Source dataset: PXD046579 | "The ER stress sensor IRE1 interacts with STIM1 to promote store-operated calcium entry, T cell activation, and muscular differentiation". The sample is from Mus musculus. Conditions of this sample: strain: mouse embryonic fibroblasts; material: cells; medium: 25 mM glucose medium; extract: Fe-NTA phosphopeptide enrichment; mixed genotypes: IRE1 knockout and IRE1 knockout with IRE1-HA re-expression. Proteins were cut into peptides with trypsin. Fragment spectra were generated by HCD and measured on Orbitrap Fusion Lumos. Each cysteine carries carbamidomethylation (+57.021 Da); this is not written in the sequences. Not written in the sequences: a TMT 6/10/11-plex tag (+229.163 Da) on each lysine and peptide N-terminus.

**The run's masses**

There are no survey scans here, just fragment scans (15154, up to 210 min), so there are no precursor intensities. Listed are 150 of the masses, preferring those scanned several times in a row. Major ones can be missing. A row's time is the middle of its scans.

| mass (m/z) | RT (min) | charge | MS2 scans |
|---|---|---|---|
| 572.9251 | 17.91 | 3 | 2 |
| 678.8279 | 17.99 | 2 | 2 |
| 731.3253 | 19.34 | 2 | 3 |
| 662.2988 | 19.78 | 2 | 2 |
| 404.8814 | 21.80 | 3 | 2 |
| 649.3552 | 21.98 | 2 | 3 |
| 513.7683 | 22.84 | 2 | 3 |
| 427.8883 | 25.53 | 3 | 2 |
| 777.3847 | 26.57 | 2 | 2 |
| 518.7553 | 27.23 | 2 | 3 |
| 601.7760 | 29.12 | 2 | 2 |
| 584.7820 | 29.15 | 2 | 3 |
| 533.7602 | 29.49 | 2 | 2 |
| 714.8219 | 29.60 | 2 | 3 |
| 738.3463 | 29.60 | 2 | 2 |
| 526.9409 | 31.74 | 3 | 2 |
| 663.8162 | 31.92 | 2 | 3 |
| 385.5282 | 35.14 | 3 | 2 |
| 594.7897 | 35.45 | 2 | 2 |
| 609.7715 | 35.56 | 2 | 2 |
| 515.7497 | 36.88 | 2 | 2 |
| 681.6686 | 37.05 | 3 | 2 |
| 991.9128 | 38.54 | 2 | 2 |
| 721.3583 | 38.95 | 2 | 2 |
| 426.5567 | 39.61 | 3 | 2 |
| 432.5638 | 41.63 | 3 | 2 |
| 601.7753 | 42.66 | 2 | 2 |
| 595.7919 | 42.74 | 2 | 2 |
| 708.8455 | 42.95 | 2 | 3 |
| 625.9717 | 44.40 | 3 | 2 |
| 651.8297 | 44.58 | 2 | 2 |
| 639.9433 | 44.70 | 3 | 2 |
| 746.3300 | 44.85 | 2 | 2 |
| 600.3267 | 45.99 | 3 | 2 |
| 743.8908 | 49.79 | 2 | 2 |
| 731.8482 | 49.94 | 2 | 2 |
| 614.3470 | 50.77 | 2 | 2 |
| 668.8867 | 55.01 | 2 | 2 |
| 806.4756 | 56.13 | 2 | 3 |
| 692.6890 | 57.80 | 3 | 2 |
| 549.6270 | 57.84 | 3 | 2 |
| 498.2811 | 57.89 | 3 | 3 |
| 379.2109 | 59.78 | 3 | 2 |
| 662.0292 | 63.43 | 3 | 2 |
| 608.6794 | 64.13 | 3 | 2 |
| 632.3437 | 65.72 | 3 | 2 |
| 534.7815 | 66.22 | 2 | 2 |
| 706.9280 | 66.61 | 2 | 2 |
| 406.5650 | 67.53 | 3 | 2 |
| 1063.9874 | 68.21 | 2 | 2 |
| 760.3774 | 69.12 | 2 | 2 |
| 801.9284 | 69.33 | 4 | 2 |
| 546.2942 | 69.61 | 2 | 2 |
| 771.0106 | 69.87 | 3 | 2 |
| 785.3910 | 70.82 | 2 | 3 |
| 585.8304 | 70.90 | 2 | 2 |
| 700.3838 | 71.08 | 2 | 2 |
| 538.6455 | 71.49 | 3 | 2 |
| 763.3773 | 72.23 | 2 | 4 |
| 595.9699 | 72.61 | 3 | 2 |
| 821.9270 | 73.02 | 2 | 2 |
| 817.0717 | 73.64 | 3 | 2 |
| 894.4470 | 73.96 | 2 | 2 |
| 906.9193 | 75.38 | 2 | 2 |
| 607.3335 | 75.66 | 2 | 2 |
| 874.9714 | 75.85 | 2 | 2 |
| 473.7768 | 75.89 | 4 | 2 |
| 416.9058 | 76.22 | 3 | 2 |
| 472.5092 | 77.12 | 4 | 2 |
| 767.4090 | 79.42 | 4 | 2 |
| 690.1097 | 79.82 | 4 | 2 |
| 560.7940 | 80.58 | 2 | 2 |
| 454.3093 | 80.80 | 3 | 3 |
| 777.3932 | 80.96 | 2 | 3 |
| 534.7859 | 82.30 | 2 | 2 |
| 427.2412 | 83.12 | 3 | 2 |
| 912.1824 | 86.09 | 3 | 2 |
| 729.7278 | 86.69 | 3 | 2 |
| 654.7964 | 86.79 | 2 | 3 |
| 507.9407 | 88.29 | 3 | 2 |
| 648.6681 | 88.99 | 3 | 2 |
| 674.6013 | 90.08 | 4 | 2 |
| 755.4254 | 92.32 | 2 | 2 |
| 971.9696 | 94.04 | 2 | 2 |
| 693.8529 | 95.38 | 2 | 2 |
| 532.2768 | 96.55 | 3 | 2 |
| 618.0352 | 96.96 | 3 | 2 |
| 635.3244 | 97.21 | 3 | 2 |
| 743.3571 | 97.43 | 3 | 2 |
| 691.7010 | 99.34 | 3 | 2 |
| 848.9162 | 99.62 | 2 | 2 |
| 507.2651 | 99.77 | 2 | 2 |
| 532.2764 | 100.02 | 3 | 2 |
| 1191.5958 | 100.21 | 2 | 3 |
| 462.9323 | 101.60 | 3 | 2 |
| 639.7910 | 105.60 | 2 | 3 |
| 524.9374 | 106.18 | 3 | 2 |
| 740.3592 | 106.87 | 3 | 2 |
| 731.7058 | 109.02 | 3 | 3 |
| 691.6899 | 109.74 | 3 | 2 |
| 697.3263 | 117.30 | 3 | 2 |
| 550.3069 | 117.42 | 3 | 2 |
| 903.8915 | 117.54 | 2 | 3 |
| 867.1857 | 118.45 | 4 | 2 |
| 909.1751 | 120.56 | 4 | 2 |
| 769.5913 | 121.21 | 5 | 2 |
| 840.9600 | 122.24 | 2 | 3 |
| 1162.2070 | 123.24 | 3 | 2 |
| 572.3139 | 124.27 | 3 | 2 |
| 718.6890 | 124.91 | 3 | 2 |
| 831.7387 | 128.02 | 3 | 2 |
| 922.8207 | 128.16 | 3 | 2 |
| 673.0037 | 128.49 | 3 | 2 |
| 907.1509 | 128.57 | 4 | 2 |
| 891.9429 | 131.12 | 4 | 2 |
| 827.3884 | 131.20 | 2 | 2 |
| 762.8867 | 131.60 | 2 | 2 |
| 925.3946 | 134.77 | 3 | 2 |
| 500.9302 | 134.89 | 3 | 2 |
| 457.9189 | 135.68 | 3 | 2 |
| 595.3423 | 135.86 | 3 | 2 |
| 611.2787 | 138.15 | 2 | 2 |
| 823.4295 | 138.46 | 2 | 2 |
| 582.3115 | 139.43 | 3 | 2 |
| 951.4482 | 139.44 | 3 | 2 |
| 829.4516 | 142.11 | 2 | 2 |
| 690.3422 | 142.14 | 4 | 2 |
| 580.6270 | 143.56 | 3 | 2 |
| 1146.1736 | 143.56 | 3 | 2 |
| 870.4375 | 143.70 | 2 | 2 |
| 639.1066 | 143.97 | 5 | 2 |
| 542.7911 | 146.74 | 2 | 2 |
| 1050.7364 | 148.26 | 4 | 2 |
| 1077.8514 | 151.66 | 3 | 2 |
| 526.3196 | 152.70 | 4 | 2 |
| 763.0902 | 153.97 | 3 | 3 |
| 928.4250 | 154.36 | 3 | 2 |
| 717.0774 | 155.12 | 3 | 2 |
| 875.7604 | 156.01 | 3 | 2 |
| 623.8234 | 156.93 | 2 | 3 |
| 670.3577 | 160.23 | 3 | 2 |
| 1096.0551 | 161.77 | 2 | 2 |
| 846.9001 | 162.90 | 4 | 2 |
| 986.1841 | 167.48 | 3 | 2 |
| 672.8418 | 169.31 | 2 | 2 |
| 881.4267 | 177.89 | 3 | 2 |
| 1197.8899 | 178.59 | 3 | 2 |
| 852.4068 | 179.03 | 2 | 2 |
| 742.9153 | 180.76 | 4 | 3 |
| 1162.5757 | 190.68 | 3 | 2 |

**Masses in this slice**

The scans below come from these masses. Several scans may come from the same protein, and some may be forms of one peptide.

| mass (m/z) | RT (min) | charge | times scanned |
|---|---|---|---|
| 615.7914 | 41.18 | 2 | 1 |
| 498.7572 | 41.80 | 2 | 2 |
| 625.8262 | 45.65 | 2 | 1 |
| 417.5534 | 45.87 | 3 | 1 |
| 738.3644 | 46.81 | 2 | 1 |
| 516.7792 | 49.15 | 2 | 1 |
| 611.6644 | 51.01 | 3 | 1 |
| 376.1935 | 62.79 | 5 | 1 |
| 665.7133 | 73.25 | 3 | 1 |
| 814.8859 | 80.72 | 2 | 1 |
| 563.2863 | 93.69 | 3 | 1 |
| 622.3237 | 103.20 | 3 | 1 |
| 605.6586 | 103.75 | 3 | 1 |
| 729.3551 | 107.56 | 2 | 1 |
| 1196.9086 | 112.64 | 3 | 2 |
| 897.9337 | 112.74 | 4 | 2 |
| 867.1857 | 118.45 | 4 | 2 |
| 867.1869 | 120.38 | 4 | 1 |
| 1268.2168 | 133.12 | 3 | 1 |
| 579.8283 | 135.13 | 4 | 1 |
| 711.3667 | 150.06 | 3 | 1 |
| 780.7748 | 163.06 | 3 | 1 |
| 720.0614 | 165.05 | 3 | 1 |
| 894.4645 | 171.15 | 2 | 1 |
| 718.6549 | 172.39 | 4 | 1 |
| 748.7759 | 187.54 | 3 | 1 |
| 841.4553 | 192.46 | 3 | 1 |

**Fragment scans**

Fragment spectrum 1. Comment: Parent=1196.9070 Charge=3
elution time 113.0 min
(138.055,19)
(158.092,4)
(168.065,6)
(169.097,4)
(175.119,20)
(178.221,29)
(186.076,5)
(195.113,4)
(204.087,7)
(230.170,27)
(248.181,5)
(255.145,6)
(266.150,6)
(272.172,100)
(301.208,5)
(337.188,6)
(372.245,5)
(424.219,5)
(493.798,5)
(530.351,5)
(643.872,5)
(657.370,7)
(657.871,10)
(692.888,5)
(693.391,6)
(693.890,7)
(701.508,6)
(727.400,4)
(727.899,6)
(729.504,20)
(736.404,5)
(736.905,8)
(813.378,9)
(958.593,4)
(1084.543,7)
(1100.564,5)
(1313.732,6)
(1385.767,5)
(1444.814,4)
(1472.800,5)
Plausible peptides:
1. AAKPCPTEASPPAASPSGDSS(ph)PPATAPYDPR [35%]
2. AAKPCPTEAS(ph)PPAASPSGDSSPPATAPYDPR [25%]
3. AAKPCPTEASPPAAS(ph)PSGDSSPPATAPYDPR [15%]
4. AAKPCPTEASPPAASPSGDS(ph)SPPATAPYDPR [10%]
Ion assignments under the best match:
* 158.092 = y1-NH3
* 169.097 = int PA
* 175.119 = y1
* 195.113 = int PP
* 230.170 = whole tag
* 255.145 = y2-NH3
* 266.150 = int PPA
* 272.172 = y2
* 301.208 = b1
* 337.188 = int PPAA
* 372.245 = b2
* 424.219 = int PPAAS
* 493.798 = b5++
* 657.370 = b8++
* 657.871 = b8++ M+1
* 692.888 = b9++
* 693.391 = b9++ M+1
* 693.890 = b9++ M+2
* 701.508 = a3
* 727.400 = b10-H2O++
* 727.899 = b10-H2O++ M+1
* 729.504 = b3
* 736.404 = b10++
* 736.905 = b10++ M+1
* 1084.543 = y10
* 1313.732 = b8

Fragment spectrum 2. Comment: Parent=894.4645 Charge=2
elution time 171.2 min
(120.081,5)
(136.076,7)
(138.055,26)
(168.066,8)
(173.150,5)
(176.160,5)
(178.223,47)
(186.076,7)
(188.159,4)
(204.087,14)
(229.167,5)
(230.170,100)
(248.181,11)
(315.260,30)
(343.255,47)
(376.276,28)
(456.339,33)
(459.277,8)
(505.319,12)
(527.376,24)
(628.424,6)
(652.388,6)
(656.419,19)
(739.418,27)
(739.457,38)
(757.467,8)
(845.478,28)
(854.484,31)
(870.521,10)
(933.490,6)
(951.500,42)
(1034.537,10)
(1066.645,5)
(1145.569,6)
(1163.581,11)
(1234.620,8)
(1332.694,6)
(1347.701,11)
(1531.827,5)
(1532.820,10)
Plausible peptides:
1. ILAET(ph)PDSFEK [99%]
Ion assignments:
* 120.081 = immonium F
* 230.170 = whole tag
* 315.260 = a1
* 343.255 = b1
* 376.276 = y1
* 456.339 = b2
* 505.319 = y2
* 527.376 = b3
* 628.424 = a4
* 652.388 = y3
* 656.419 = b4
* 739.418 = y4
* 739.457 = b5-H3PO4
* 845.478 = precursor-H3PO4++
* 933.490 = y6-H2O
* 951.500 = y6
* 1034.537 = y7-H3PO4
* 1163.581 = y8-H3PO4
* 1234.620 = y9-H3PO4
* 1347.701 = y10-H3PO4

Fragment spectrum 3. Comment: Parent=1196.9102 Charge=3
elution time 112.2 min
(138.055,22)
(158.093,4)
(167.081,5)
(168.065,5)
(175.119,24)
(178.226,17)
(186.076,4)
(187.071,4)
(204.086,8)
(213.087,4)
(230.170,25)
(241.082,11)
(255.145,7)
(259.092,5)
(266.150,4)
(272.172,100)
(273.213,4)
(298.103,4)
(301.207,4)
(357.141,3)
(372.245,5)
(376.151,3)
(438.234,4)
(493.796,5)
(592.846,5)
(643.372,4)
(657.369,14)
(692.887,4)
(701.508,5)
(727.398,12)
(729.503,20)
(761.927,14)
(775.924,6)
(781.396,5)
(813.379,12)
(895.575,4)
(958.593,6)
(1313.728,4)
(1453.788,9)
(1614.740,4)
Plausible peptides:
1. AAKPCPTEAS(ph)PPAASPSGDSSPPATAPYDPR [90%]
Ion assignments:
* 158.093 = y1-NH3
* 175.119 = y1
* 213.087 = int DP
* 230.170 = whole tag
* 255.145 = y2-NH3
* 266.150 = int PPA
* 272.172 = y2
* 273.213 = a1
* 301.207 = b1
* 357.141 = int PSGD
* 372.245 = b2
* 376.151 = int PYD
* 438.234 = int PPATA
* 493.796 = b5++
* 592.846 = b7++
* 657.369 = b8++
* 692.887 = b9++
* 701.508 = a3
* 727.398 = b10-H3PO4++
* 729.503 = b3
* 775.924 = b11-H3PO4++
* 1313.728 = b8
* 1453.788 = b10-H3PO4
* 1614.740 = y16

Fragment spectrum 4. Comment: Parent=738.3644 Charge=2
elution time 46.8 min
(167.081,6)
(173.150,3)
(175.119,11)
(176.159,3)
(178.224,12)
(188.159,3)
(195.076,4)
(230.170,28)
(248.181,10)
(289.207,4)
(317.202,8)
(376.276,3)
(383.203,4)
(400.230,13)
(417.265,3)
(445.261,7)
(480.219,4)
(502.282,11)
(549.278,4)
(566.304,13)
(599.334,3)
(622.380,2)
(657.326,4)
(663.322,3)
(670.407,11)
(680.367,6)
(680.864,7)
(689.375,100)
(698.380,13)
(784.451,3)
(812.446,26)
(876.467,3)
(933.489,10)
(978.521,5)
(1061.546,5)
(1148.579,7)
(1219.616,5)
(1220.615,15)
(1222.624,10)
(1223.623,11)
Plausible peptides:
1. SQGPVNPS(ph)PQR [99%]
Ion assignments:
* 175.119 = y1
* 230.170 = whole tag
* 289.207 = a1
* 317.202 = b1
* 383.203 = y3-NH3
* 400.230 = y3
* 417.265 = a2
* 445.261 = b2
* 502.282 = b3
* 566.304 = y5-H3PO4
* 599.334 = b4
* 689.375 = precursor-H3PO4++
* 784.451 = a6
* 812.446 = b6
* 876.467 = y8-H3PO4
* 933.489 = y9-H3PO4
* 978.521 = b8-H3PO4
* 1061.546 = y10-H3PO4

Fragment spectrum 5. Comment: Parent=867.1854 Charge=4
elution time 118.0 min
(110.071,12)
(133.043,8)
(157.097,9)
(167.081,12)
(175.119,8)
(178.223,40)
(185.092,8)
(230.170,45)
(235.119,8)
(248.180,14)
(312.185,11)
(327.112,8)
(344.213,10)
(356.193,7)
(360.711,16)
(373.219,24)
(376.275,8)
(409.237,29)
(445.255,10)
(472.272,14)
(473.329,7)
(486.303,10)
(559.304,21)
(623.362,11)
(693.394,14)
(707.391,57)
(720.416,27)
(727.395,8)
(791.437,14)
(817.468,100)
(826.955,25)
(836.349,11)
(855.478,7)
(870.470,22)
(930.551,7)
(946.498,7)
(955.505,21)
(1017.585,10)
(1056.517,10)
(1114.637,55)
Plausible peptides:
1. NQSPAEAEKPAASTS(ph)PSCPSLPPHLPTR [75%]
2. NQSPAEAEKPAAST(ph)SPSCPSLPPHLPTR [10%]
3. NQSPAEAEKPAASTSPS(ph)CPSLPPHLPTR [10%]
Ion assignments under the best match:
* 110.071 = immonium H
* 133.043 = immonium C(cam)
* 157.097 = int SP-CO
* 167.081 = int SP-H2O
* 175.119 = y1
* 185.092 = int SP
* 230.170 = whole tag
* 235.119 = int PH
* 312.185 = y5++
* 344.213 = b1
* 356.193 = y3-NH3
* 360.711 = y6++
* 373.219 = y3
* 409.237 = y7++
* 445.255 = int LPPH
* 472.272 = b2
* 486.303 = y4
* 559.304 = b3
* 623.362 = y5
* 707.391 = b9++
* 720.416 = y6
* 727.395 = b5
* 791.437 = b11++
* 817.468 = y7
* 826.955 = b12++
* 855.478 = int PAEAEK
* 870.470 = b13++
* 930.551 = y8
* 955.505 = b15-H3PO4++
* 1017.585 = y9
* 1056.517 = b8
* 1114.637 = y10

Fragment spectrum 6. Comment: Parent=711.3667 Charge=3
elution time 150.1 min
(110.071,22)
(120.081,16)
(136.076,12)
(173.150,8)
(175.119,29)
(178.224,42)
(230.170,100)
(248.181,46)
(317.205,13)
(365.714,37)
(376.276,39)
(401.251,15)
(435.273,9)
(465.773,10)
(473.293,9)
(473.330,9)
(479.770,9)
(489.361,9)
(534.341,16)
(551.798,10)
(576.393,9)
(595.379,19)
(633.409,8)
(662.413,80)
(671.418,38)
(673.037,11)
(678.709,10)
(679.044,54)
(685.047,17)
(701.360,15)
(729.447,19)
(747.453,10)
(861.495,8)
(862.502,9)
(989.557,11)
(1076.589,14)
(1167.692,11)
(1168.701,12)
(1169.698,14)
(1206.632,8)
Plausible peptides:
1. RFQS(ph)VESGANNVVFIR [99%]
Ion assignments:
* 120.081 = immonium F
* 175.119 = y1
* 230.170 = whole tag
* 317.205 = y5++
* 365.714 = b4-H3PO4++
* 435.273 = y3
* 479.770 = b6-H3PO4++
* 534.341 = y4
* 551.798 = b8-H3PO4++
* 633.409 = y5
* 678.709 = precursor-H3PO4+++
* 701.360 = b11-H3PO4++
* 747.453 = y6
* 861.495 = y7
* 989.557 = y9
* 1076.589 = y10

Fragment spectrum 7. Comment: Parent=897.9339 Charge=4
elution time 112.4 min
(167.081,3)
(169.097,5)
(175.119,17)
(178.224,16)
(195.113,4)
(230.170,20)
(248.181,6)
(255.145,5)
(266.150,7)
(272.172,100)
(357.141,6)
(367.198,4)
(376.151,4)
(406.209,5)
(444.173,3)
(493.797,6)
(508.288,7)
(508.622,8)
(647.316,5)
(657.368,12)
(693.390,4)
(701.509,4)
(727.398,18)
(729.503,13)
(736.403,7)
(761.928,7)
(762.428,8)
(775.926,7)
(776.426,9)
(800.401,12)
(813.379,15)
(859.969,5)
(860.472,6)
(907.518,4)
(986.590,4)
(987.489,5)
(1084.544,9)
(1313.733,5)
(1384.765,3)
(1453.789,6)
The same neutral mass as scan 3, at another charge and at about the same time. The peaks in common include that scan's b3, b5++, b8, b8++, y1 and y2.
Plausible peptides:
1. AAKPCPTEAS(ph)PPAASPSGDSSPPATAPYDPR [90%]
Ion assignments:
* 169.097 = int PA
* 175.119 = y1
* 195.113 = int PP
* 230.170 = whole tag
* 255.145 = y2-NH3
* 266.150 = int PPA
* 272.172 = y2
* 357.141 = int PSGD
* 367.198 = int PPAT
* 376.151 = int PYD
* 444.173 = int PSGDS
* 493.797 = b5++
* 647.316 = y5
* 657.368 = b8++
* 701.509 = a3
* 727.398 = b10-H3PO4++
* 729.503 = b3
* 775.926 = b11-H3PO4++
* 776.426 = b11-H3PO4++ M+1
* 859.969 = b13-H3PO4++
* 860.472 = b13-H3PO4++ M+1
* 986.590 = b5
* 987.489 = y9
* 1084.544 = y10
* 1313.733 = b8
* 1384.765 = b9
* 1453.789 = b10-H3PO4

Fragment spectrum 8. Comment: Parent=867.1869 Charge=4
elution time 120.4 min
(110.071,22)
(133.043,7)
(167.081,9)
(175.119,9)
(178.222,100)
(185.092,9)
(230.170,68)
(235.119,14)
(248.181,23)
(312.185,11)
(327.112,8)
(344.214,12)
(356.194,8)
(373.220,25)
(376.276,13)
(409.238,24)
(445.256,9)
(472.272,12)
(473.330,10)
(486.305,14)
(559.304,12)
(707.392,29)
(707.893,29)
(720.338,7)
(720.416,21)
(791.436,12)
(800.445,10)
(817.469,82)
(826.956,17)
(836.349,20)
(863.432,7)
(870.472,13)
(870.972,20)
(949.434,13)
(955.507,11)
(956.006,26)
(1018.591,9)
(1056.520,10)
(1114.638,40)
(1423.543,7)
Plausible peptides:
1. NQSPAEAEKPAASTS(ph)PSCPSLPPHLPTR [70%]
2. NQSPAEAEKPAAST(ph)SPSCPSLPPHLPTR [10%]
3. NQSPAEAEKPAASTSPS(ph)CPSLPPHLPTR [10%]
Ion assignments under the best match:
* 110.071 = immonium H
* 133.043 = immonium C(cam)
* 167.081 = int SP-H2O
* 175.119 = y1
* 185.092 = int SP
* 230.170 = whole tag
* 235.119 = int PH
* 312.185 = y5++
* 344.214 = b1
* 356.194 = y3-NH3
* 373.220 = y3
* 409.238 = y7++
* 445.256 = int LPPH
* 472.272 = b2
* 486.305 = y4
* 559.304 = b3
* 707.392 = b9++
* 707.893 = b9++ M+1
* 720.416 = y6
* 791.436 = b11++
* 800.445 = y7-NH3
* 817.469 = y7
* 826.956 = b12++
* 870.472 = b13++
* 870.972 = b13++ M+1
* 955.507 = b15-H3PO4++
* 1056.520 = b8
* 1114.638 = y10

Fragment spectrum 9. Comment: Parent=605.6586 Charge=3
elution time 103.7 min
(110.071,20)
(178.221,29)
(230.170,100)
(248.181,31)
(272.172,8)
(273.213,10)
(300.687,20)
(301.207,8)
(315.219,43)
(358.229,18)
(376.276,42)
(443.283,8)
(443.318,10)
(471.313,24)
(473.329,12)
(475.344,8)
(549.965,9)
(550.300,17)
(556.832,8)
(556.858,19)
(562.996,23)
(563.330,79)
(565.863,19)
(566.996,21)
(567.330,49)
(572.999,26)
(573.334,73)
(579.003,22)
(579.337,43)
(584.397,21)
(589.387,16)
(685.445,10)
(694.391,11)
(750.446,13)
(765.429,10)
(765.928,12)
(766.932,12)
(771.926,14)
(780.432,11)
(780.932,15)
Plausible peptides:
1. AGLLTSCSS(ph)PRK [75%]
2. AGLLTS(ph)CSSPRK [15%]
3. AGLLTSCS(ph)SPRK [10%]
Ion assignments under the best match:
* 230.170 = whole tag
* 273.213 = a1
* 301.207 = b1
* 315.219 = y3++
* 358.229 = b2
* 376.276 = y1
* 443.318 = a3
* 471.313 = b3
* 572.999 = precursor-H3PO4+++
* 584.397 = b4
* 685.445 = b5

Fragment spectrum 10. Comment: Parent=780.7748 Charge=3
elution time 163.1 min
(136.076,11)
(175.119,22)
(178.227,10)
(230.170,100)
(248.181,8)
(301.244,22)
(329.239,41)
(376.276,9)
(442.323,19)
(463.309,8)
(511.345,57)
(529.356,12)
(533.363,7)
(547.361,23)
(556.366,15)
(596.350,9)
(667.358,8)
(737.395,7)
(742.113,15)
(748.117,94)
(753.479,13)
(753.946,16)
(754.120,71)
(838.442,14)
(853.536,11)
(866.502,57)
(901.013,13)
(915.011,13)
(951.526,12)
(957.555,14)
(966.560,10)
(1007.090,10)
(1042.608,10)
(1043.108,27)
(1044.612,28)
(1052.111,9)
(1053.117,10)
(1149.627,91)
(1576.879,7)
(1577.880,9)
Plausible peptides:
1. VLS(ph)PQKPTITLSAYQR [99%]
Ion assignments:
* 136.076 = immonium Y
* 175.119 = y1
* 230.170 = whole tag
* 301.244 = a1
* 329.239 = b1
* 442.323 = b2
* 511.345 = b3-H3PO4
* 547.361 = b6-H3PO4++
* 556.366 = int KPT
* 596.350 = b6++
* 737.395 = y6
* 748.117 = precursor-H3PO4+++
* 753.479 = b10-H3PO4++
* 753.946 = y11++
* 838.442 = y7
* 853.536 = b12-H3PO4++
* 866.502 = y13++
* 901.013 = y14-H3PO4++
* 951.526 = y8
* 957.555 = y15-H3PO4++
* 1149.627 = y10

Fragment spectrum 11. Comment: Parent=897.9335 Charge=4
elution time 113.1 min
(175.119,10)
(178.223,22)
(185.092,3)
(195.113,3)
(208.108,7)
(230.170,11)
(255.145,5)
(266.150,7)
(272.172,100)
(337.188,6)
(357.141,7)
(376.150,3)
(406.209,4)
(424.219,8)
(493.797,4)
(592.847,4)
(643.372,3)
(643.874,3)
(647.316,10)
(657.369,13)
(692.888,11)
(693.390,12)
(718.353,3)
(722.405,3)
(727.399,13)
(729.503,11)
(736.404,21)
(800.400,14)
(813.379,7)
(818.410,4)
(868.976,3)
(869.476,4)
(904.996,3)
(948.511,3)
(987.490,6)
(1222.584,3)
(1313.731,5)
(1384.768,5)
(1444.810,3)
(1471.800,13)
Plausible peptides:
1. AAKPCPTEASPPAASPSGDSS(ph)PPATAPYDPR [40%]
2. AAKPCPTEASPPAAS(ph)PSGDSSPPATAPYDPR [30%]
3. AAKPCPTEASPPAASPSGDS(ph)SPPATAPYDPR [10%]
4. AAKPCPTEASPPAASPS(ph)GDSSPPATAPYDPR [10%]
Ion assignments under the best match:
* 175.119 = y1
* 185.092 = int SP
* 195.113 = int PP
* 230.170 = whole tag
* 255.145 = y2-NH3
* 266.150 = int PPA
* 272.172 = y2
* 337.188 = int PPAA
* 357.141 = int PSGD
* 376.150 = int PYD
* 424.219 = int PPAAS
* 493.797 = b5++
* 592.847 = b7++
* 647.316 = y5
* 657.369 = b8++
* 692.888 = b9++
* 693.390 = b9++ M+1
* 718.353 = y6
* 727.399 = b10-H2O++
* 729.503 = b3
* 736.404 = b10++
* 868.976 = b13++
* 869.476 = b13++ M+1
* 987.490 = y9
* 1313.731 = b8
* 1384.768 = b9
* 1471.800 = b10

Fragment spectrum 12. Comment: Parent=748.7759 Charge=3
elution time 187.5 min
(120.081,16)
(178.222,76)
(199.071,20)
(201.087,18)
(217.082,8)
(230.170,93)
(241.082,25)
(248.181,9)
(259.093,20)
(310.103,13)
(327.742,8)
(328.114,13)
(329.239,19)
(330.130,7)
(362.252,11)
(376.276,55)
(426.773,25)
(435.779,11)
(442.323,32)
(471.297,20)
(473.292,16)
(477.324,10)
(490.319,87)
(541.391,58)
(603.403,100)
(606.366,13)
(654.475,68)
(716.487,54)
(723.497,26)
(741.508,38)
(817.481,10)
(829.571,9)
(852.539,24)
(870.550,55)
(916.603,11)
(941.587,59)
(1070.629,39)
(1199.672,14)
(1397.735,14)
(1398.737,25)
Plausible peptides:
1. VIVLSEAEEESLILNK [99%]
Ion assignments:
* 199.071 = int SE-H2O
* 201.087 = int EA
* 217.082 = int SE
* 230.170 = whole tag
* 241.082 = int EE-H2O
* 259.093 = int EE
* 329.239 = b1
* 330.130 = int EAE
* 376.276 = y1
* 442.323 = b2
* 473.292 = y2-NH3
* 490.319 = y2
* 541.391 = b3
* 603.403 = y3
* 654.475 = b4
* 716.487 = y4
* 723.497 = b5-H2O
* 741.508 = b5
* 829.571 = y5
* 852.539 = b6-H2O
* 870.550 = b6
* 916.603 = y6
* 941.587 = b7
* 1070.629 = b8
* 1199.672 = b9
* 1397.735 = b11-H2O

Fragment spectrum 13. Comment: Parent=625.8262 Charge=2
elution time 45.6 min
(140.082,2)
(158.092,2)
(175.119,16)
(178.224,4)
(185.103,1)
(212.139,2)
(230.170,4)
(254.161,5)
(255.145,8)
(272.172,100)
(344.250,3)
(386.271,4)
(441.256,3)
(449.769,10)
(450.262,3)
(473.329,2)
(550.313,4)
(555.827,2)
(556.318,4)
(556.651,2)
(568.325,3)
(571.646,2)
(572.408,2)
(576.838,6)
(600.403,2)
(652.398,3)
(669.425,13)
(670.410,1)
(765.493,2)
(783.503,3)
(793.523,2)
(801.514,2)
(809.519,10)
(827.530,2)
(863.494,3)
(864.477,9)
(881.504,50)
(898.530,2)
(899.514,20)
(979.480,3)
Plausible peptides:
1. RTLS(ph)PDPR [98%]
Ion assignments:
* 158.092 = y1-NH3
* 175.119 = y1
* 230.170 = whole tag
* 254.161 = y2-H2O
* 255.145 = y2-NH3
* 272.172 = y2
* 386.271 = b1
* 441.256 = b6-H3PO4++
* 572.408 = a3
* 576.838 = precursor-H3PO4++
* 600.403 = b3
* 669.425 = b4-H3PO4
* 881.504 = b6-H3PO4
* 979.480 = b6

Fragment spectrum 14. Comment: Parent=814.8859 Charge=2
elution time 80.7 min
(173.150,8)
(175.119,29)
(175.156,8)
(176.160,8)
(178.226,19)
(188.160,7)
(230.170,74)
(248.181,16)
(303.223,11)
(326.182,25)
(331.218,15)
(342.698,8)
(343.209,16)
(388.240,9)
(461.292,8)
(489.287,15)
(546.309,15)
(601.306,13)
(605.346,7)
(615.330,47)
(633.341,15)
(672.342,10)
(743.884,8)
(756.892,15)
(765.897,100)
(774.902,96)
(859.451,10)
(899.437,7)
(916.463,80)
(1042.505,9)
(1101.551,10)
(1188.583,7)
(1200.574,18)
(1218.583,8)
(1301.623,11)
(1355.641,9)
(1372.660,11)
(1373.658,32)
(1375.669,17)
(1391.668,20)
Plausible peptides:
1. TGTGS(ph)PFAGNSPAR [99%]
Ion assignments:
* 175.119 = y1
* 230.170 = whole tag
* 303.223 = a1
* 326.182 = y3-NH3
* 331.218 = b1
* 343.209 = y3
* 388.240 = b2
* 461.292 = a3
* 489.287 = b3
* 546.309 = b4
* 601.306 = y6
* 615.330 = b5-H3PO4
* 672.342 = y7
* 765.897 = precursor-H3PO4++
* 859.451 = b7-H3PO4
* 899.437 = y9-NH3
* 916.463 = y9
* 1042.505 = y11-H3PO4
* 1101.551 = b10-H3PO4
* 1188.583 = b11-H3PO4
* 1200.574 = y13-H3PO4

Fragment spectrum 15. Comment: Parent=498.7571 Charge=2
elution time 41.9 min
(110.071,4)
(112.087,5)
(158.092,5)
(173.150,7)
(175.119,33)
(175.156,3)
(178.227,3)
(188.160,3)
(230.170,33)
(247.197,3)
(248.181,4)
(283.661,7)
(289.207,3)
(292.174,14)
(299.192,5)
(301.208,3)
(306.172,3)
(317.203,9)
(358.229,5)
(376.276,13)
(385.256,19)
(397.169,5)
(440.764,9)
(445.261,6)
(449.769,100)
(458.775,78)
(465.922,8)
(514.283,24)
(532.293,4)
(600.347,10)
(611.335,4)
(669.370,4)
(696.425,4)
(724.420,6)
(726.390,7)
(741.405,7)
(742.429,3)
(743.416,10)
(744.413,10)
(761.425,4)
Plausible peptides:
1. S(ph)PLAGSR [55%]
2. S(ph)GGTPIR [20%]
Ion assignments under the best match:
* 112.087 = immonium R-NH3
* 158.092 = y1-NH3
* 175.119 = y1
* 230.170 = whole tag
* 397.169 = b1
* 449.769 = precursor-H3PO4++
* 600.347 = y6
* 724.420 = b6-H3PO4

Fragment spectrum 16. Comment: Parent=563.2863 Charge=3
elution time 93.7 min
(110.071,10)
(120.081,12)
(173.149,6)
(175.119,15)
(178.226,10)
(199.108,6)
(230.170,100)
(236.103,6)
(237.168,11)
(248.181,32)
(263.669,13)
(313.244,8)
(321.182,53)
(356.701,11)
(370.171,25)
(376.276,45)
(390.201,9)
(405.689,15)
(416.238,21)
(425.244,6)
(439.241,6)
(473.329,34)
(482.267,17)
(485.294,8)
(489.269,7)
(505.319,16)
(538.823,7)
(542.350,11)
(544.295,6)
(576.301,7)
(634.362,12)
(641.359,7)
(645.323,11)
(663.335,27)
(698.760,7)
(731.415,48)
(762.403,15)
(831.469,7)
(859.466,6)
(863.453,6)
Plausible peptides:
1. RAS(ph)DAFPEEK [99%]
Ion assignments:
* 120.081 = immonium F
* 230.170 = whole tag
* 263.669 = b3-H3PO4++
* 321.182 = b4-H3PO4++
* 356.701 = b5-H3PO4++
* 370.171 = b4++
* 376.276 = y1
* 405.689 = b5++
* 505.319 = y2
* 634.362 = y3
* 641.359 = b4-H3PO4
* 731.415 = y4
* 859.466 = b6-H3PO4

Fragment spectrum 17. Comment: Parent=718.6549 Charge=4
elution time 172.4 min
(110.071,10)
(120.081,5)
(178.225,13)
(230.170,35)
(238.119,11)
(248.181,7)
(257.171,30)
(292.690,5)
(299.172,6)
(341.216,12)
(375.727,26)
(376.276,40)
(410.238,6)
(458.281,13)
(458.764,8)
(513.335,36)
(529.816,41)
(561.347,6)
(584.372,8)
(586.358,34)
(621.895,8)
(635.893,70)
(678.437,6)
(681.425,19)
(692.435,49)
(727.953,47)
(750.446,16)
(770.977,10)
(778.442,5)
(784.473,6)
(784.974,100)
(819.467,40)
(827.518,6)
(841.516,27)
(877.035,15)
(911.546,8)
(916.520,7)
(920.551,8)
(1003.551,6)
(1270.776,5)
Plausible peptides:
1. LDQKDLVLANLASPSS(ph)PAHK [98%]
Ion assignments:
* 110.071 = immonium H
* 230.170 = whole tag
* 257.171 = y2++
* 292.690 = y3++
* 299.172 = int LAN
* 341.216 = y4++
* 375.727 = y5-H3PO4++
* 376.276 = y1
* 458.281 = b2
* 513.335 = y2
* 529.816 = b5++
* 584.372 = y3
* 586.358 = b6++
* 635.893 = b7++
* 681.425 = y4
* 692.435 = b8++
* 727.953 = b9++
* 750.446 = y5-H3PO4
* 784.974 = b10++
* 841.516 = b11++
* 877.035 = b12++
* 911.546 = b13-H2O++
* 920.551 = b13++
* 1270.776 = b7

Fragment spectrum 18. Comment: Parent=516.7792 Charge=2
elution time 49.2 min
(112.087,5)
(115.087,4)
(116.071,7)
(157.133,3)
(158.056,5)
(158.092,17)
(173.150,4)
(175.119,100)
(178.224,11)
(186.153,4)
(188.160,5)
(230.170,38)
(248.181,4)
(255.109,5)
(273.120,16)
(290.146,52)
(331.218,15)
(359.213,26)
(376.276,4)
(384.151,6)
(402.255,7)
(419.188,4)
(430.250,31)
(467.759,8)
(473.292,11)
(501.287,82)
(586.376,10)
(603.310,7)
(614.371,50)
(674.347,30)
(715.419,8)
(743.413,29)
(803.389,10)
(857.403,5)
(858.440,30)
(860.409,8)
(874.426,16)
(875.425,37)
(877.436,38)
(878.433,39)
Plausible peptides:
1. EAALEDR [99%]
Ion assignments:
* 112.087 = immonium R-NH3
* 158.092 = y1-NH3
* 175.119 = y1
* 230.170 = whole tag
* 273.120 = y2-NH3
* 290.146 = y2
* 331.218 = a1
* 359.213 = b1
* 402.255 = a2
* 419.188 = y3
* 430.250 = b2
* 473.292 = a3
* 501.287 = b3
* 586.376 = a4
* 603.310 = y5
* 614.371 = b4
* 674.347 = y6
* 715.419 = a5
* 743.413 = b5
* 858.440 = b6

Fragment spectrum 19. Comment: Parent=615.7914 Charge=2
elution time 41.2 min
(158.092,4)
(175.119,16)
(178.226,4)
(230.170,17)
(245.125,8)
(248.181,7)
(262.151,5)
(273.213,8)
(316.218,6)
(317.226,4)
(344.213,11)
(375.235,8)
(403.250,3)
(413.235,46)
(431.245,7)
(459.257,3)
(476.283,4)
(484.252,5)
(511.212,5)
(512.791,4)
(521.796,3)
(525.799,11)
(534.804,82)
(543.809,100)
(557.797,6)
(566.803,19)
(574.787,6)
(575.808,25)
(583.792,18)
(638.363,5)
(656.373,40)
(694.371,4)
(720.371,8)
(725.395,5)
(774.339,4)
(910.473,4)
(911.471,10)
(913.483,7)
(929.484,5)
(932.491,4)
Plausible peptides:
1. NS(ph)PM(ox)TISR [99%]
Ion assignments:
* 158.092 = y1-NH3
* 175.119 = y1
* 230.170 = whole tag
* 245.125 = y2-NH3
* 262.151 = y2
* 316.218 = a1
* 344.213 = b1
* 375.235 = y3
* 413.235 = b2-H3PO4
* 459.257 = y4-NH3
* 476.283 = y4
* 511.212 = b2
* 566.803 = precursor-H3PO4++
* 583.792 = precursor-CH4SO++
* 656.373 = y6-CH4SO
* 720.371 = y6

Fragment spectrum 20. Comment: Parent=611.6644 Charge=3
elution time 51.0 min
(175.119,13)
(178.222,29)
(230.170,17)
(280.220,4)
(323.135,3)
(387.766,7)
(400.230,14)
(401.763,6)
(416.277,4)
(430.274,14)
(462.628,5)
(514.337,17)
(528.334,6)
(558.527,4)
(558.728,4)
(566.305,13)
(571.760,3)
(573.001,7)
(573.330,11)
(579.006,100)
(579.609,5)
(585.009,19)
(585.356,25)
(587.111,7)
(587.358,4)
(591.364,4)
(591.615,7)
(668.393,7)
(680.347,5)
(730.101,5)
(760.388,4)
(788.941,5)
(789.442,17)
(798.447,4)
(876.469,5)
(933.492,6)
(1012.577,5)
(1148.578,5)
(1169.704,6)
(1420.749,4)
Compared with scan 4, the neutral mass is about 357.26 Da heavier. Shared peaks include that scan's y1 and y3. Shifted by that mass: that scan's b6 to 1169.704 (b7 here).
Plausible peptides:
1. KSQGPVNPS(ph)PQR [99%]
Ion assignments:
* 175.119 = y1
* 230.170 = whole tag
* 400.230 = y3
* 401.763 = b3++
* 430.274 = b4++
* 528.334 = b6++
* 566.305 = y5-H3PO4
* 579.006 = precursor-H3PO4+++
* 585.356 = b7++
* 668.393 = b9-H3PO4++
* 680.347 = y6-H3PO4
* 876.469 = y8-H3PO4
* 933.492 = y9-H3PO4
* 1148.578 = y11-H3PO4
* 1169.704 = b7

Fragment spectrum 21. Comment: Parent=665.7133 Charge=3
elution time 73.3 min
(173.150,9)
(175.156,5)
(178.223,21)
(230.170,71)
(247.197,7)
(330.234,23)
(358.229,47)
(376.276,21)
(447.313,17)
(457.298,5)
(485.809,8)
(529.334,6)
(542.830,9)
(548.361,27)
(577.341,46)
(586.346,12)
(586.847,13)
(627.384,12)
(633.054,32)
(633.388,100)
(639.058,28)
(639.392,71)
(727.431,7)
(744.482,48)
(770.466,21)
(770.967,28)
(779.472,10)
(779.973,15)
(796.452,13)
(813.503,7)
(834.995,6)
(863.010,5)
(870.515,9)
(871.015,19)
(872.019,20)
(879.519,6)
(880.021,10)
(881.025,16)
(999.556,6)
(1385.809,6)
Plausible peptides:
1. QPTKGNS(ph)PVTAK [99%]
Ion assignments:
* 230.170 = whole tag
* 330.234 = a1
* 358.229 = b1
* 376.276 = y1
* 447.313 = y2
* 457.298 = b4++
* 485.809 = b5++
* 529.334 = int KGN
* 542.830 = b6++
* 548.361 = y3
* 577.341 = b7-H3PO4++
* 633.054 = precursor-H3PO4+++
* 727.431 = int PTKGN
* 744.482 = y5
* 770.466 = y11-H3PO4++
* 770.967 = y11-H3PO4++ M+1
* 813.503 = y6-H3PO4

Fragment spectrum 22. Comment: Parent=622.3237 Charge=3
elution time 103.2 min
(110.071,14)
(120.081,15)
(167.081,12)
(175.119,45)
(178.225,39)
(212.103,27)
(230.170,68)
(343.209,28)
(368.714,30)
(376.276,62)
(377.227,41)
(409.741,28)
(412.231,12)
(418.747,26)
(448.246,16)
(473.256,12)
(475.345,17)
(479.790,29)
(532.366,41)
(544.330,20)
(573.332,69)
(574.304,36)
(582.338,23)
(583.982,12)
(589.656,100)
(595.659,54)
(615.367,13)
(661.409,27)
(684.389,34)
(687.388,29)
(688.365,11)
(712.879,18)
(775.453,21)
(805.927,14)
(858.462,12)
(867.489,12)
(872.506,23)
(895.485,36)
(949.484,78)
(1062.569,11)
Plausible peptides:
1. LSNAS(ph)PNPNEGVK [99%]
Ion assignments:
* 230.170 = whole tag
* 376.276 = y1
* 475.345 = y2
* 532.366 = y3
* 544.330 = b3
* 615.367 = b4
* 661.409 = y4
* 684.389 = b5-H3PO4
* 775.453 = y5
* 872.506 = y6
* 895.485 = b7-H3PO4

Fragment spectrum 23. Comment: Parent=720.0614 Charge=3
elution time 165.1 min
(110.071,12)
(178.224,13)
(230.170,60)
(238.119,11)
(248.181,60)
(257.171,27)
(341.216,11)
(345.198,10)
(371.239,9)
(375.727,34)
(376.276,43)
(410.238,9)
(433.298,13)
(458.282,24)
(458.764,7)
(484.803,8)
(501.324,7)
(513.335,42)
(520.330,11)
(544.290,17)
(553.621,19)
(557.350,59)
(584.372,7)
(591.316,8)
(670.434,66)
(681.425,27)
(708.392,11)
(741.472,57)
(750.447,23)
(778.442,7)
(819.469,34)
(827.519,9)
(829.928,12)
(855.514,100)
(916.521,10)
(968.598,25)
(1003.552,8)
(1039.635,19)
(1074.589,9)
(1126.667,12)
Relative to scan 17, the neutral mass is about 713.43 Da lighter. The peaks in common include scan 17's y1, y2, y2++, y3, y4 and y4++. Moved by the same mass: scan 17's b7 to 557.350 (b3 here).
Plausible peptides:
1. DLVLANLASPSS(ph)PAHK [98%]
Ion assignments:
* 110.071 = immonium H
* 230.170 = whole tag
* 257.171 = y2++
* 341.216 = y4++
* 345.198 = b1
* 375.727 = y5-H3PO4++
* 376.276 = y1
* 458.282 = b2
* 513.335 = y2
* 557.350 = b3
* 584.372 = y3
* 670.434 = b4
* 681.425 = y4
* 741.472 = b5
* 750.447 = y5-H3PO4
* 827.519 = a6
* 855.514 = b6
* 968.598 = b7
* 1039.635 = b8
* 1126.667 = b9

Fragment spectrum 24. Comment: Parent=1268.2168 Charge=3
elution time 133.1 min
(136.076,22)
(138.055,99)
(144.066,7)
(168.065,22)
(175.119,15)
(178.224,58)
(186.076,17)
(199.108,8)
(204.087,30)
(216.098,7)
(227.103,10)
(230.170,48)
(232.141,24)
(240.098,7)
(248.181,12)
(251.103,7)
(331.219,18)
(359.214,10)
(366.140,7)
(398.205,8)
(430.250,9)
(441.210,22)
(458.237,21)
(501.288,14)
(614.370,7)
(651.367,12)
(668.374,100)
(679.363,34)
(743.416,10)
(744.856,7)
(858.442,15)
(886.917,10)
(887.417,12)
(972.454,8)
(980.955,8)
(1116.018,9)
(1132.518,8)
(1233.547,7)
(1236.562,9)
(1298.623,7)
Plausible peptides:
1. EAALEDRESEEVSDSELEQTDS(ph)CTDPLPEGR [30%]
2. EAALEDRESEEVS(ph)DSELEQTDSCTDPLPEGR [15%]
3. EAALEDRESEEVSDS(ph)ELEQTDSCTDPLPEGR [15%]
4. EAALEDRESEEVSDSELEQT(ph)DSCTDPLPEGR [15%]
Ion assignments under the best match:
* 175.119 = y1
* 230.170 = whole tag
* 232.141 = y2
* 331.219 = a1
* 359.214 = b1
* 430.250 = b2
* 441.210 = y4-NH3
* 458.237 = y4
* 501.288 = b3
* 614.370 = b4
* 668.374 = y6
* 743.416 = b5
* 744.856 = b11++
* 858.442 = b6

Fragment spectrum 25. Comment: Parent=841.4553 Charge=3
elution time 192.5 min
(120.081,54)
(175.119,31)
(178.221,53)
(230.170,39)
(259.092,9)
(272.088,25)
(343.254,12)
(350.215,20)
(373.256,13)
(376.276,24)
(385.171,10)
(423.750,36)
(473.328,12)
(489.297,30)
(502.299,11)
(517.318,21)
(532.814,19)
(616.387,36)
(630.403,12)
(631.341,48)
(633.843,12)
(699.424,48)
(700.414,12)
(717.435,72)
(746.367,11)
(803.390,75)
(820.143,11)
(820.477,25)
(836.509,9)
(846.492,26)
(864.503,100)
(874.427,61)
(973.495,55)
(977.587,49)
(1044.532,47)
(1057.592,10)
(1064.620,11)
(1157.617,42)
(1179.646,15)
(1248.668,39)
Plausible peptides:
1. ISSVTFLSDSVLAVAGDEEVVR [99%]
Ion assignments:
* 120.081 = immonium F
* 175.119 = y1
* 230.170 = whole tag
* 259.092 = int EE
* 343.254 = b1
* 373.256 = y3
* 502.299 = y4
* 517.318 = b3
* 616.387 = b4
* 631.341 = y5
* 699.424 = b5-H2O
* 717.435 = b5
* 746.367 = y6
* 803.390 = y7
* 836.509 = a6
* 846.492 = b6-H2O
* 864.503 = b6
* 874.427 = y8
* 973.495 = y9
* 977.587 = b7
* 1044.532 = y10
* 1064.620 = b8
* 1157.617 = y11
* 1179.646 = b9
* 1248.668 = b10-H2O

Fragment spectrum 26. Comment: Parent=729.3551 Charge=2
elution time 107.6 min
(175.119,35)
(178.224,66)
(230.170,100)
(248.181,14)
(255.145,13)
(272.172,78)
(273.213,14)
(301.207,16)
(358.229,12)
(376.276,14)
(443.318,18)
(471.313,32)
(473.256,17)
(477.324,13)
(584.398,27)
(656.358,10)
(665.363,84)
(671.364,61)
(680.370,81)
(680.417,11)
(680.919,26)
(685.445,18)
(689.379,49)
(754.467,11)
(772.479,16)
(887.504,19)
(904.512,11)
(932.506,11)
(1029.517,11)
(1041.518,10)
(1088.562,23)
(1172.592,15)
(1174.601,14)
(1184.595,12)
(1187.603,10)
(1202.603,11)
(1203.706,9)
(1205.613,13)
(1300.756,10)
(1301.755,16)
Plausible peptides:
1. AGLLTSCSS(ph)PR [95%]
2. AGLLTSCS(ph)SPR [5%]
Ion assignments under the best match:
* 175.119 = y1
* 230.170 = whole tag
* 255.145 = y2-NH3
* 272.172 = y2
* 273.213 = a1
* 301.207 = b1
* 358.229 = b2
* 443.318 = a3
* 471.313 = b3
* 584.398 = b4
* 680.370 = precursor-H3PO4++
* 685.445 = b5
* 754.467 = b6-H2O
* 772.479 = b6
* 904.512 = a7
* 932.506 = b7
* 1088.562 = b9-H3PO4

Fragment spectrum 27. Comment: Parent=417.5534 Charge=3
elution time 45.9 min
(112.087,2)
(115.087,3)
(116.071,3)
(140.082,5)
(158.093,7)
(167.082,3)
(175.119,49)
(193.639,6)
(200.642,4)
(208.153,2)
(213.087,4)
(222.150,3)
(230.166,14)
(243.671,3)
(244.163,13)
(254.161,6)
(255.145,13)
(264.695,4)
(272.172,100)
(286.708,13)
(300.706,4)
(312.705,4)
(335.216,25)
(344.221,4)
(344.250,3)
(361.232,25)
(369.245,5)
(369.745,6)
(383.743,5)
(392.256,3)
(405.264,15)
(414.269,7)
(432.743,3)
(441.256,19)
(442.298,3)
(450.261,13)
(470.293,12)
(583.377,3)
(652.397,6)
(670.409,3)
Plausible peptides:
1. RTLS(ph)PDPR [99%]
Ion assignments:
* 112.087 = immonium R-NH3
* 158.093 = y1-NH3
* 175.119 = y1
* 193.639 = b1++
* 213.087 = int PD
* 244.163 = b2++
* 254.161 = y2-H2O
* 255.145 = y2-NH3
* 272.172 = y2
* 300.706 = b3++
* 335.216 = b4-H3PO4++
* 383.743 = b5-H3PO4++
* 441.256 = b6-H3PO4++
* 470.293 = b2-NH3
* 583.377 = b3-NH3

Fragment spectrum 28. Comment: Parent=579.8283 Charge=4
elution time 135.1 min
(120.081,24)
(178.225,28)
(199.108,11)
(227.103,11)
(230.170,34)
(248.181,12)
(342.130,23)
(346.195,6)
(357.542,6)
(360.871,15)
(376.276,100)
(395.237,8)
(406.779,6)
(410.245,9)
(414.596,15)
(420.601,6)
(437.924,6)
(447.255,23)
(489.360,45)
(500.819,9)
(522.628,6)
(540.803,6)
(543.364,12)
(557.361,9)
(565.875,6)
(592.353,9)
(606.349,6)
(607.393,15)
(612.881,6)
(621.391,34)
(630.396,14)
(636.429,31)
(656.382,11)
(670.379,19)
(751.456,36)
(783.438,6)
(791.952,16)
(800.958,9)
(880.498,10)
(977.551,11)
Plausible peptides:
1. KRS(ph)TSLQPEDFIK [85%]
2. KRSTS(ph)LQPEDFIK [10%]
Ion assignments under the best match:
* 120.081 = immonium F
* 199.108 = int PE-CO
* 227.103 = int PE
* 230.170 = whole tag
* 342.130 = int PED
* 376.276 = y1
* 406.779 = b3-H3PO4++
* 447.255 = b7+++
* 489.360 = y2
* 500.819 = b5-H3PO4++
* 540.803 = b5-H2O++
* 557.361 = b6-H3PO4++
* 606.349 = b6++
* 621.391 = b7-H3PO4++
* 636.429 = y3
* 670.379 = b7++
* 751.456 = y4
* 791.952 = b10-H3PO4++
* 880.498 = y5
* 977.551 = y6

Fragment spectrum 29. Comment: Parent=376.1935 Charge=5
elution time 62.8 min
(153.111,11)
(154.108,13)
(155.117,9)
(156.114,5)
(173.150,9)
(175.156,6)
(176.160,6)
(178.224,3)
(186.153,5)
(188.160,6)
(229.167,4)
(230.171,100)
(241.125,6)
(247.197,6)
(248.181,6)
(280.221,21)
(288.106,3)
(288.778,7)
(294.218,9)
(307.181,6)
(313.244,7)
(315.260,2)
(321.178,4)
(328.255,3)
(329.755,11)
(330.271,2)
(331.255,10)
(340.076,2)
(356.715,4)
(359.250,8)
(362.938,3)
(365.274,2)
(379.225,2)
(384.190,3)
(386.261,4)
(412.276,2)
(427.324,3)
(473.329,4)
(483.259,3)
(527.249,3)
Plausible peptides: no reliable match

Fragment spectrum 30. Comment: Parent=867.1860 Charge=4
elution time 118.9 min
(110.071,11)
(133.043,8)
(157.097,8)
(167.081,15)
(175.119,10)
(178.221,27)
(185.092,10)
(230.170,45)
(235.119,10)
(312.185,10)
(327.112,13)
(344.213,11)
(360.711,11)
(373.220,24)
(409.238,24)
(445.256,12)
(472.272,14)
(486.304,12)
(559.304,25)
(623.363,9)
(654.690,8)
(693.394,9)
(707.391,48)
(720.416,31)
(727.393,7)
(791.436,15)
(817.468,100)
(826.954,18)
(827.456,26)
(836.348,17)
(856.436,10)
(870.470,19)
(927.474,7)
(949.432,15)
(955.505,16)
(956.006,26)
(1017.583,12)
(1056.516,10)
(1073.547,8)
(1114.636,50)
Plausible peptides:
1. NQSPAEAEKPAASTS(ph)PSCPSLPPHLPTR [75%]
2. NQSPAEAEKPAAST(ph)SPSCPSLPPHLPTR [10%]
3. NQSPAEAEKPAASTSPS(ph)CPSLPPHLPTR [10%]
Ion assignments under the best match:
* 110.071 = immonium H
* 133.043 = immonium C(cam)
* 157.097 = int SP-CO
* 167.081 = int SP-H2O
* 175.119 = y1
* 185.092 = int SP
* 230.170 = whole tag
* 235.119 = int PH
* 312.185 = y5++
* 344.213 = b1
* 360.711 = y6++
* 373.220 = y3
* 409.238 = y7++
* 445.256 = int LPPH
* 472.272 = b2
* 486.304 = y4
* 559.304 = b3
* 623.363 = y5
* 707.391 = b9++
* 720.416 = y6
* 727.393 = b5
* 791.436 = b11++
* 817.468 = y7
* 826.954 = b12++
* 827.456 = b12++ M+1
* 856.436 = b6
* 870.470 = b13++
* 927.474 = b7
* 955.505 = b15-H3PO4++
* 956.006 = b15-H3PO4++ M+1
* 1017.583 = y9
* 1056.516 = b8
* 1114.636 = y10

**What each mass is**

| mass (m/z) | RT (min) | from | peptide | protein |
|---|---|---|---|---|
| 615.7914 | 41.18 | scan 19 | NS(ph)PM(ox)TISR | Terf2 |
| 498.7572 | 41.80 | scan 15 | S(ph)PLAGSR (uncertain) | Brca1, if the peptide is right |
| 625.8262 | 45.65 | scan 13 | RTLS(ph)PDPR | Parn |
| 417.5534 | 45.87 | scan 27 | RTLS(ph)PDPR | Parn |
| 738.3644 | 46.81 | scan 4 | SQGPVNPS(ph)PQR | Brca1 |
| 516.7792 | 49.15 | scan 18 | EAALEDR | Parn |
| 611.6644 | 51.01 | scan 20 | KSQGPVNPS(ph)PQR | Brca1 |
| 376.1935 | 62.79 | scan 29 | not assigned | - |
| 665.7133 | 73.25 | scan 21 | QPTKGNS(ph)PVTAK | Pak1ip1 |
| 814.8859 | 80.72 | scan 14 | TGTGS(ph)PFAGNSPAR | Zc3h4 |
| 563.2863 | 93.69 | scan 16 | RAS(ph)DAFPEEK | Brca1 |
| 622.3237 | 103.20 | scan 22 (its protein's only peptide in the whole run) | LSNAS(ph)PNPNEGVK | Ell2 (rests on one peptide) |
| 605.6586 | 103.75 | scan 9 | AGLLTSCSS(ph)PRK (site uncertain) | Brca1 |
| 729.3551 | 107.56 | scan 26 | AGLLTSCSS(ph)PR (site uncertain) | Brca1 |
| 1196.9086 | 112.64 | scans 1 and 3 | AAKPCPTEAS(ph)PPAASPSGDSSPPATAPYDPR | Zc3h4 |
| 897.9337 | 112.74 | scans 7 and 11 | AAKPCPTEAS(ph)PPAASPSGDSSPPATAPYDPR | Zc3h4 |
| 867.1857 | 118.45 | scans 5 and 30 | NQSPAEAEKPAASTS(ph)PSCPSLPPHLPTR (site uncertain) | Nup88 |
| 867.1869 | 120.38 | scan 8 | NQSPAEAEKPAASTS(ph)PSCPSLPPHLPTR (site uncertain) | Nup88 |
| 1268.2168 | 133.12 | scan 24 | EAALEDRESEEVSDSELEQTDS(ph)CTDPLPEGR (only a guess) | Parn, if the peptide is right |
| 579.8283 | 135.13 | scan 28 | KRS(ph)TSLQPEDFIK (site uncertain) | Brca1 |
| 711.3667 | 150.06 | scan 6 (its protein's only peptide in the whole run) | RFQS(ph)VESGANNVVFIR | Thumpd1 (rests on one peptide) |
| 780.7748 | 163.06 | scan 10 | VLS(ph)PQKPTITLSAYQR | Nup88 |
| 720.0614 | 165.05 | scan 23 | DLVLANLASPSS(ph)PAHK | Terf2 |
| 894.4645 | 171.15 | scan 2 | ILAET(ph)PDSFEK | Nup88 |
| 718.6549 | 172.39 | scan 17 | LDQKDLVLANLASPSS(ph)PAHK | Terf2 |
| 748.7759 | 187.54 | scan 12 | VIVLSEAEEESLILNK | Nup88 |
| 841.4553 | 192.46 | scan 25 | ISSVTFLSDSVLAVAGDEEVVR | Pak1ip1 |

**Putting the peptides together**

- Scans 1, 3, 7, 11 and 14: 2 peptides of Zinc finger CCCH domain-containing protein 4 (Zc3h4, Q6ZPZ3). These scans cover residues 1095-1125 and 1266-1279 of its 1304 residues.
- Scans 2, 5, 8, 10, 12 and 30: 4 peptides of Nuclear pore complex protein Nup88 (Nup88, Q8CEC0). These scans cover residues 33-60, 213-228, 522-532 and 708-723 of its 753 residues.
- Scans 4, 9, 16, 20, 26 and 28: 6 peptides of Breast cancer type 1 susceptibility protein homolog (Brca1, P48754). These scans cover residues 500-512, 684-693 and 698-720 of its 1812 residues. Scan 15 may belong here too.
- Scans 13, 18 and 27: 2 peptides of Poly(A)-specific ribonuclease PARN (Parn, Q8VDG3). These scans cover residues 553-567 of its 624 residues. Scan 24 may belong here too.
- Scans 17, 19 and 23: 3 peptides of Telomeric repeat-binding factor 2 (Terf2, O35144). These scans cover residues 352-371 and 398-405 of its 541 residues.
- Scans 21 and 25: 2 peptides of p21-activated protein kinase-interacting protein 1 (Pak1ip1, Q9DCE5). These scans cover residues 207-228 and 355-366 of its 382 residues.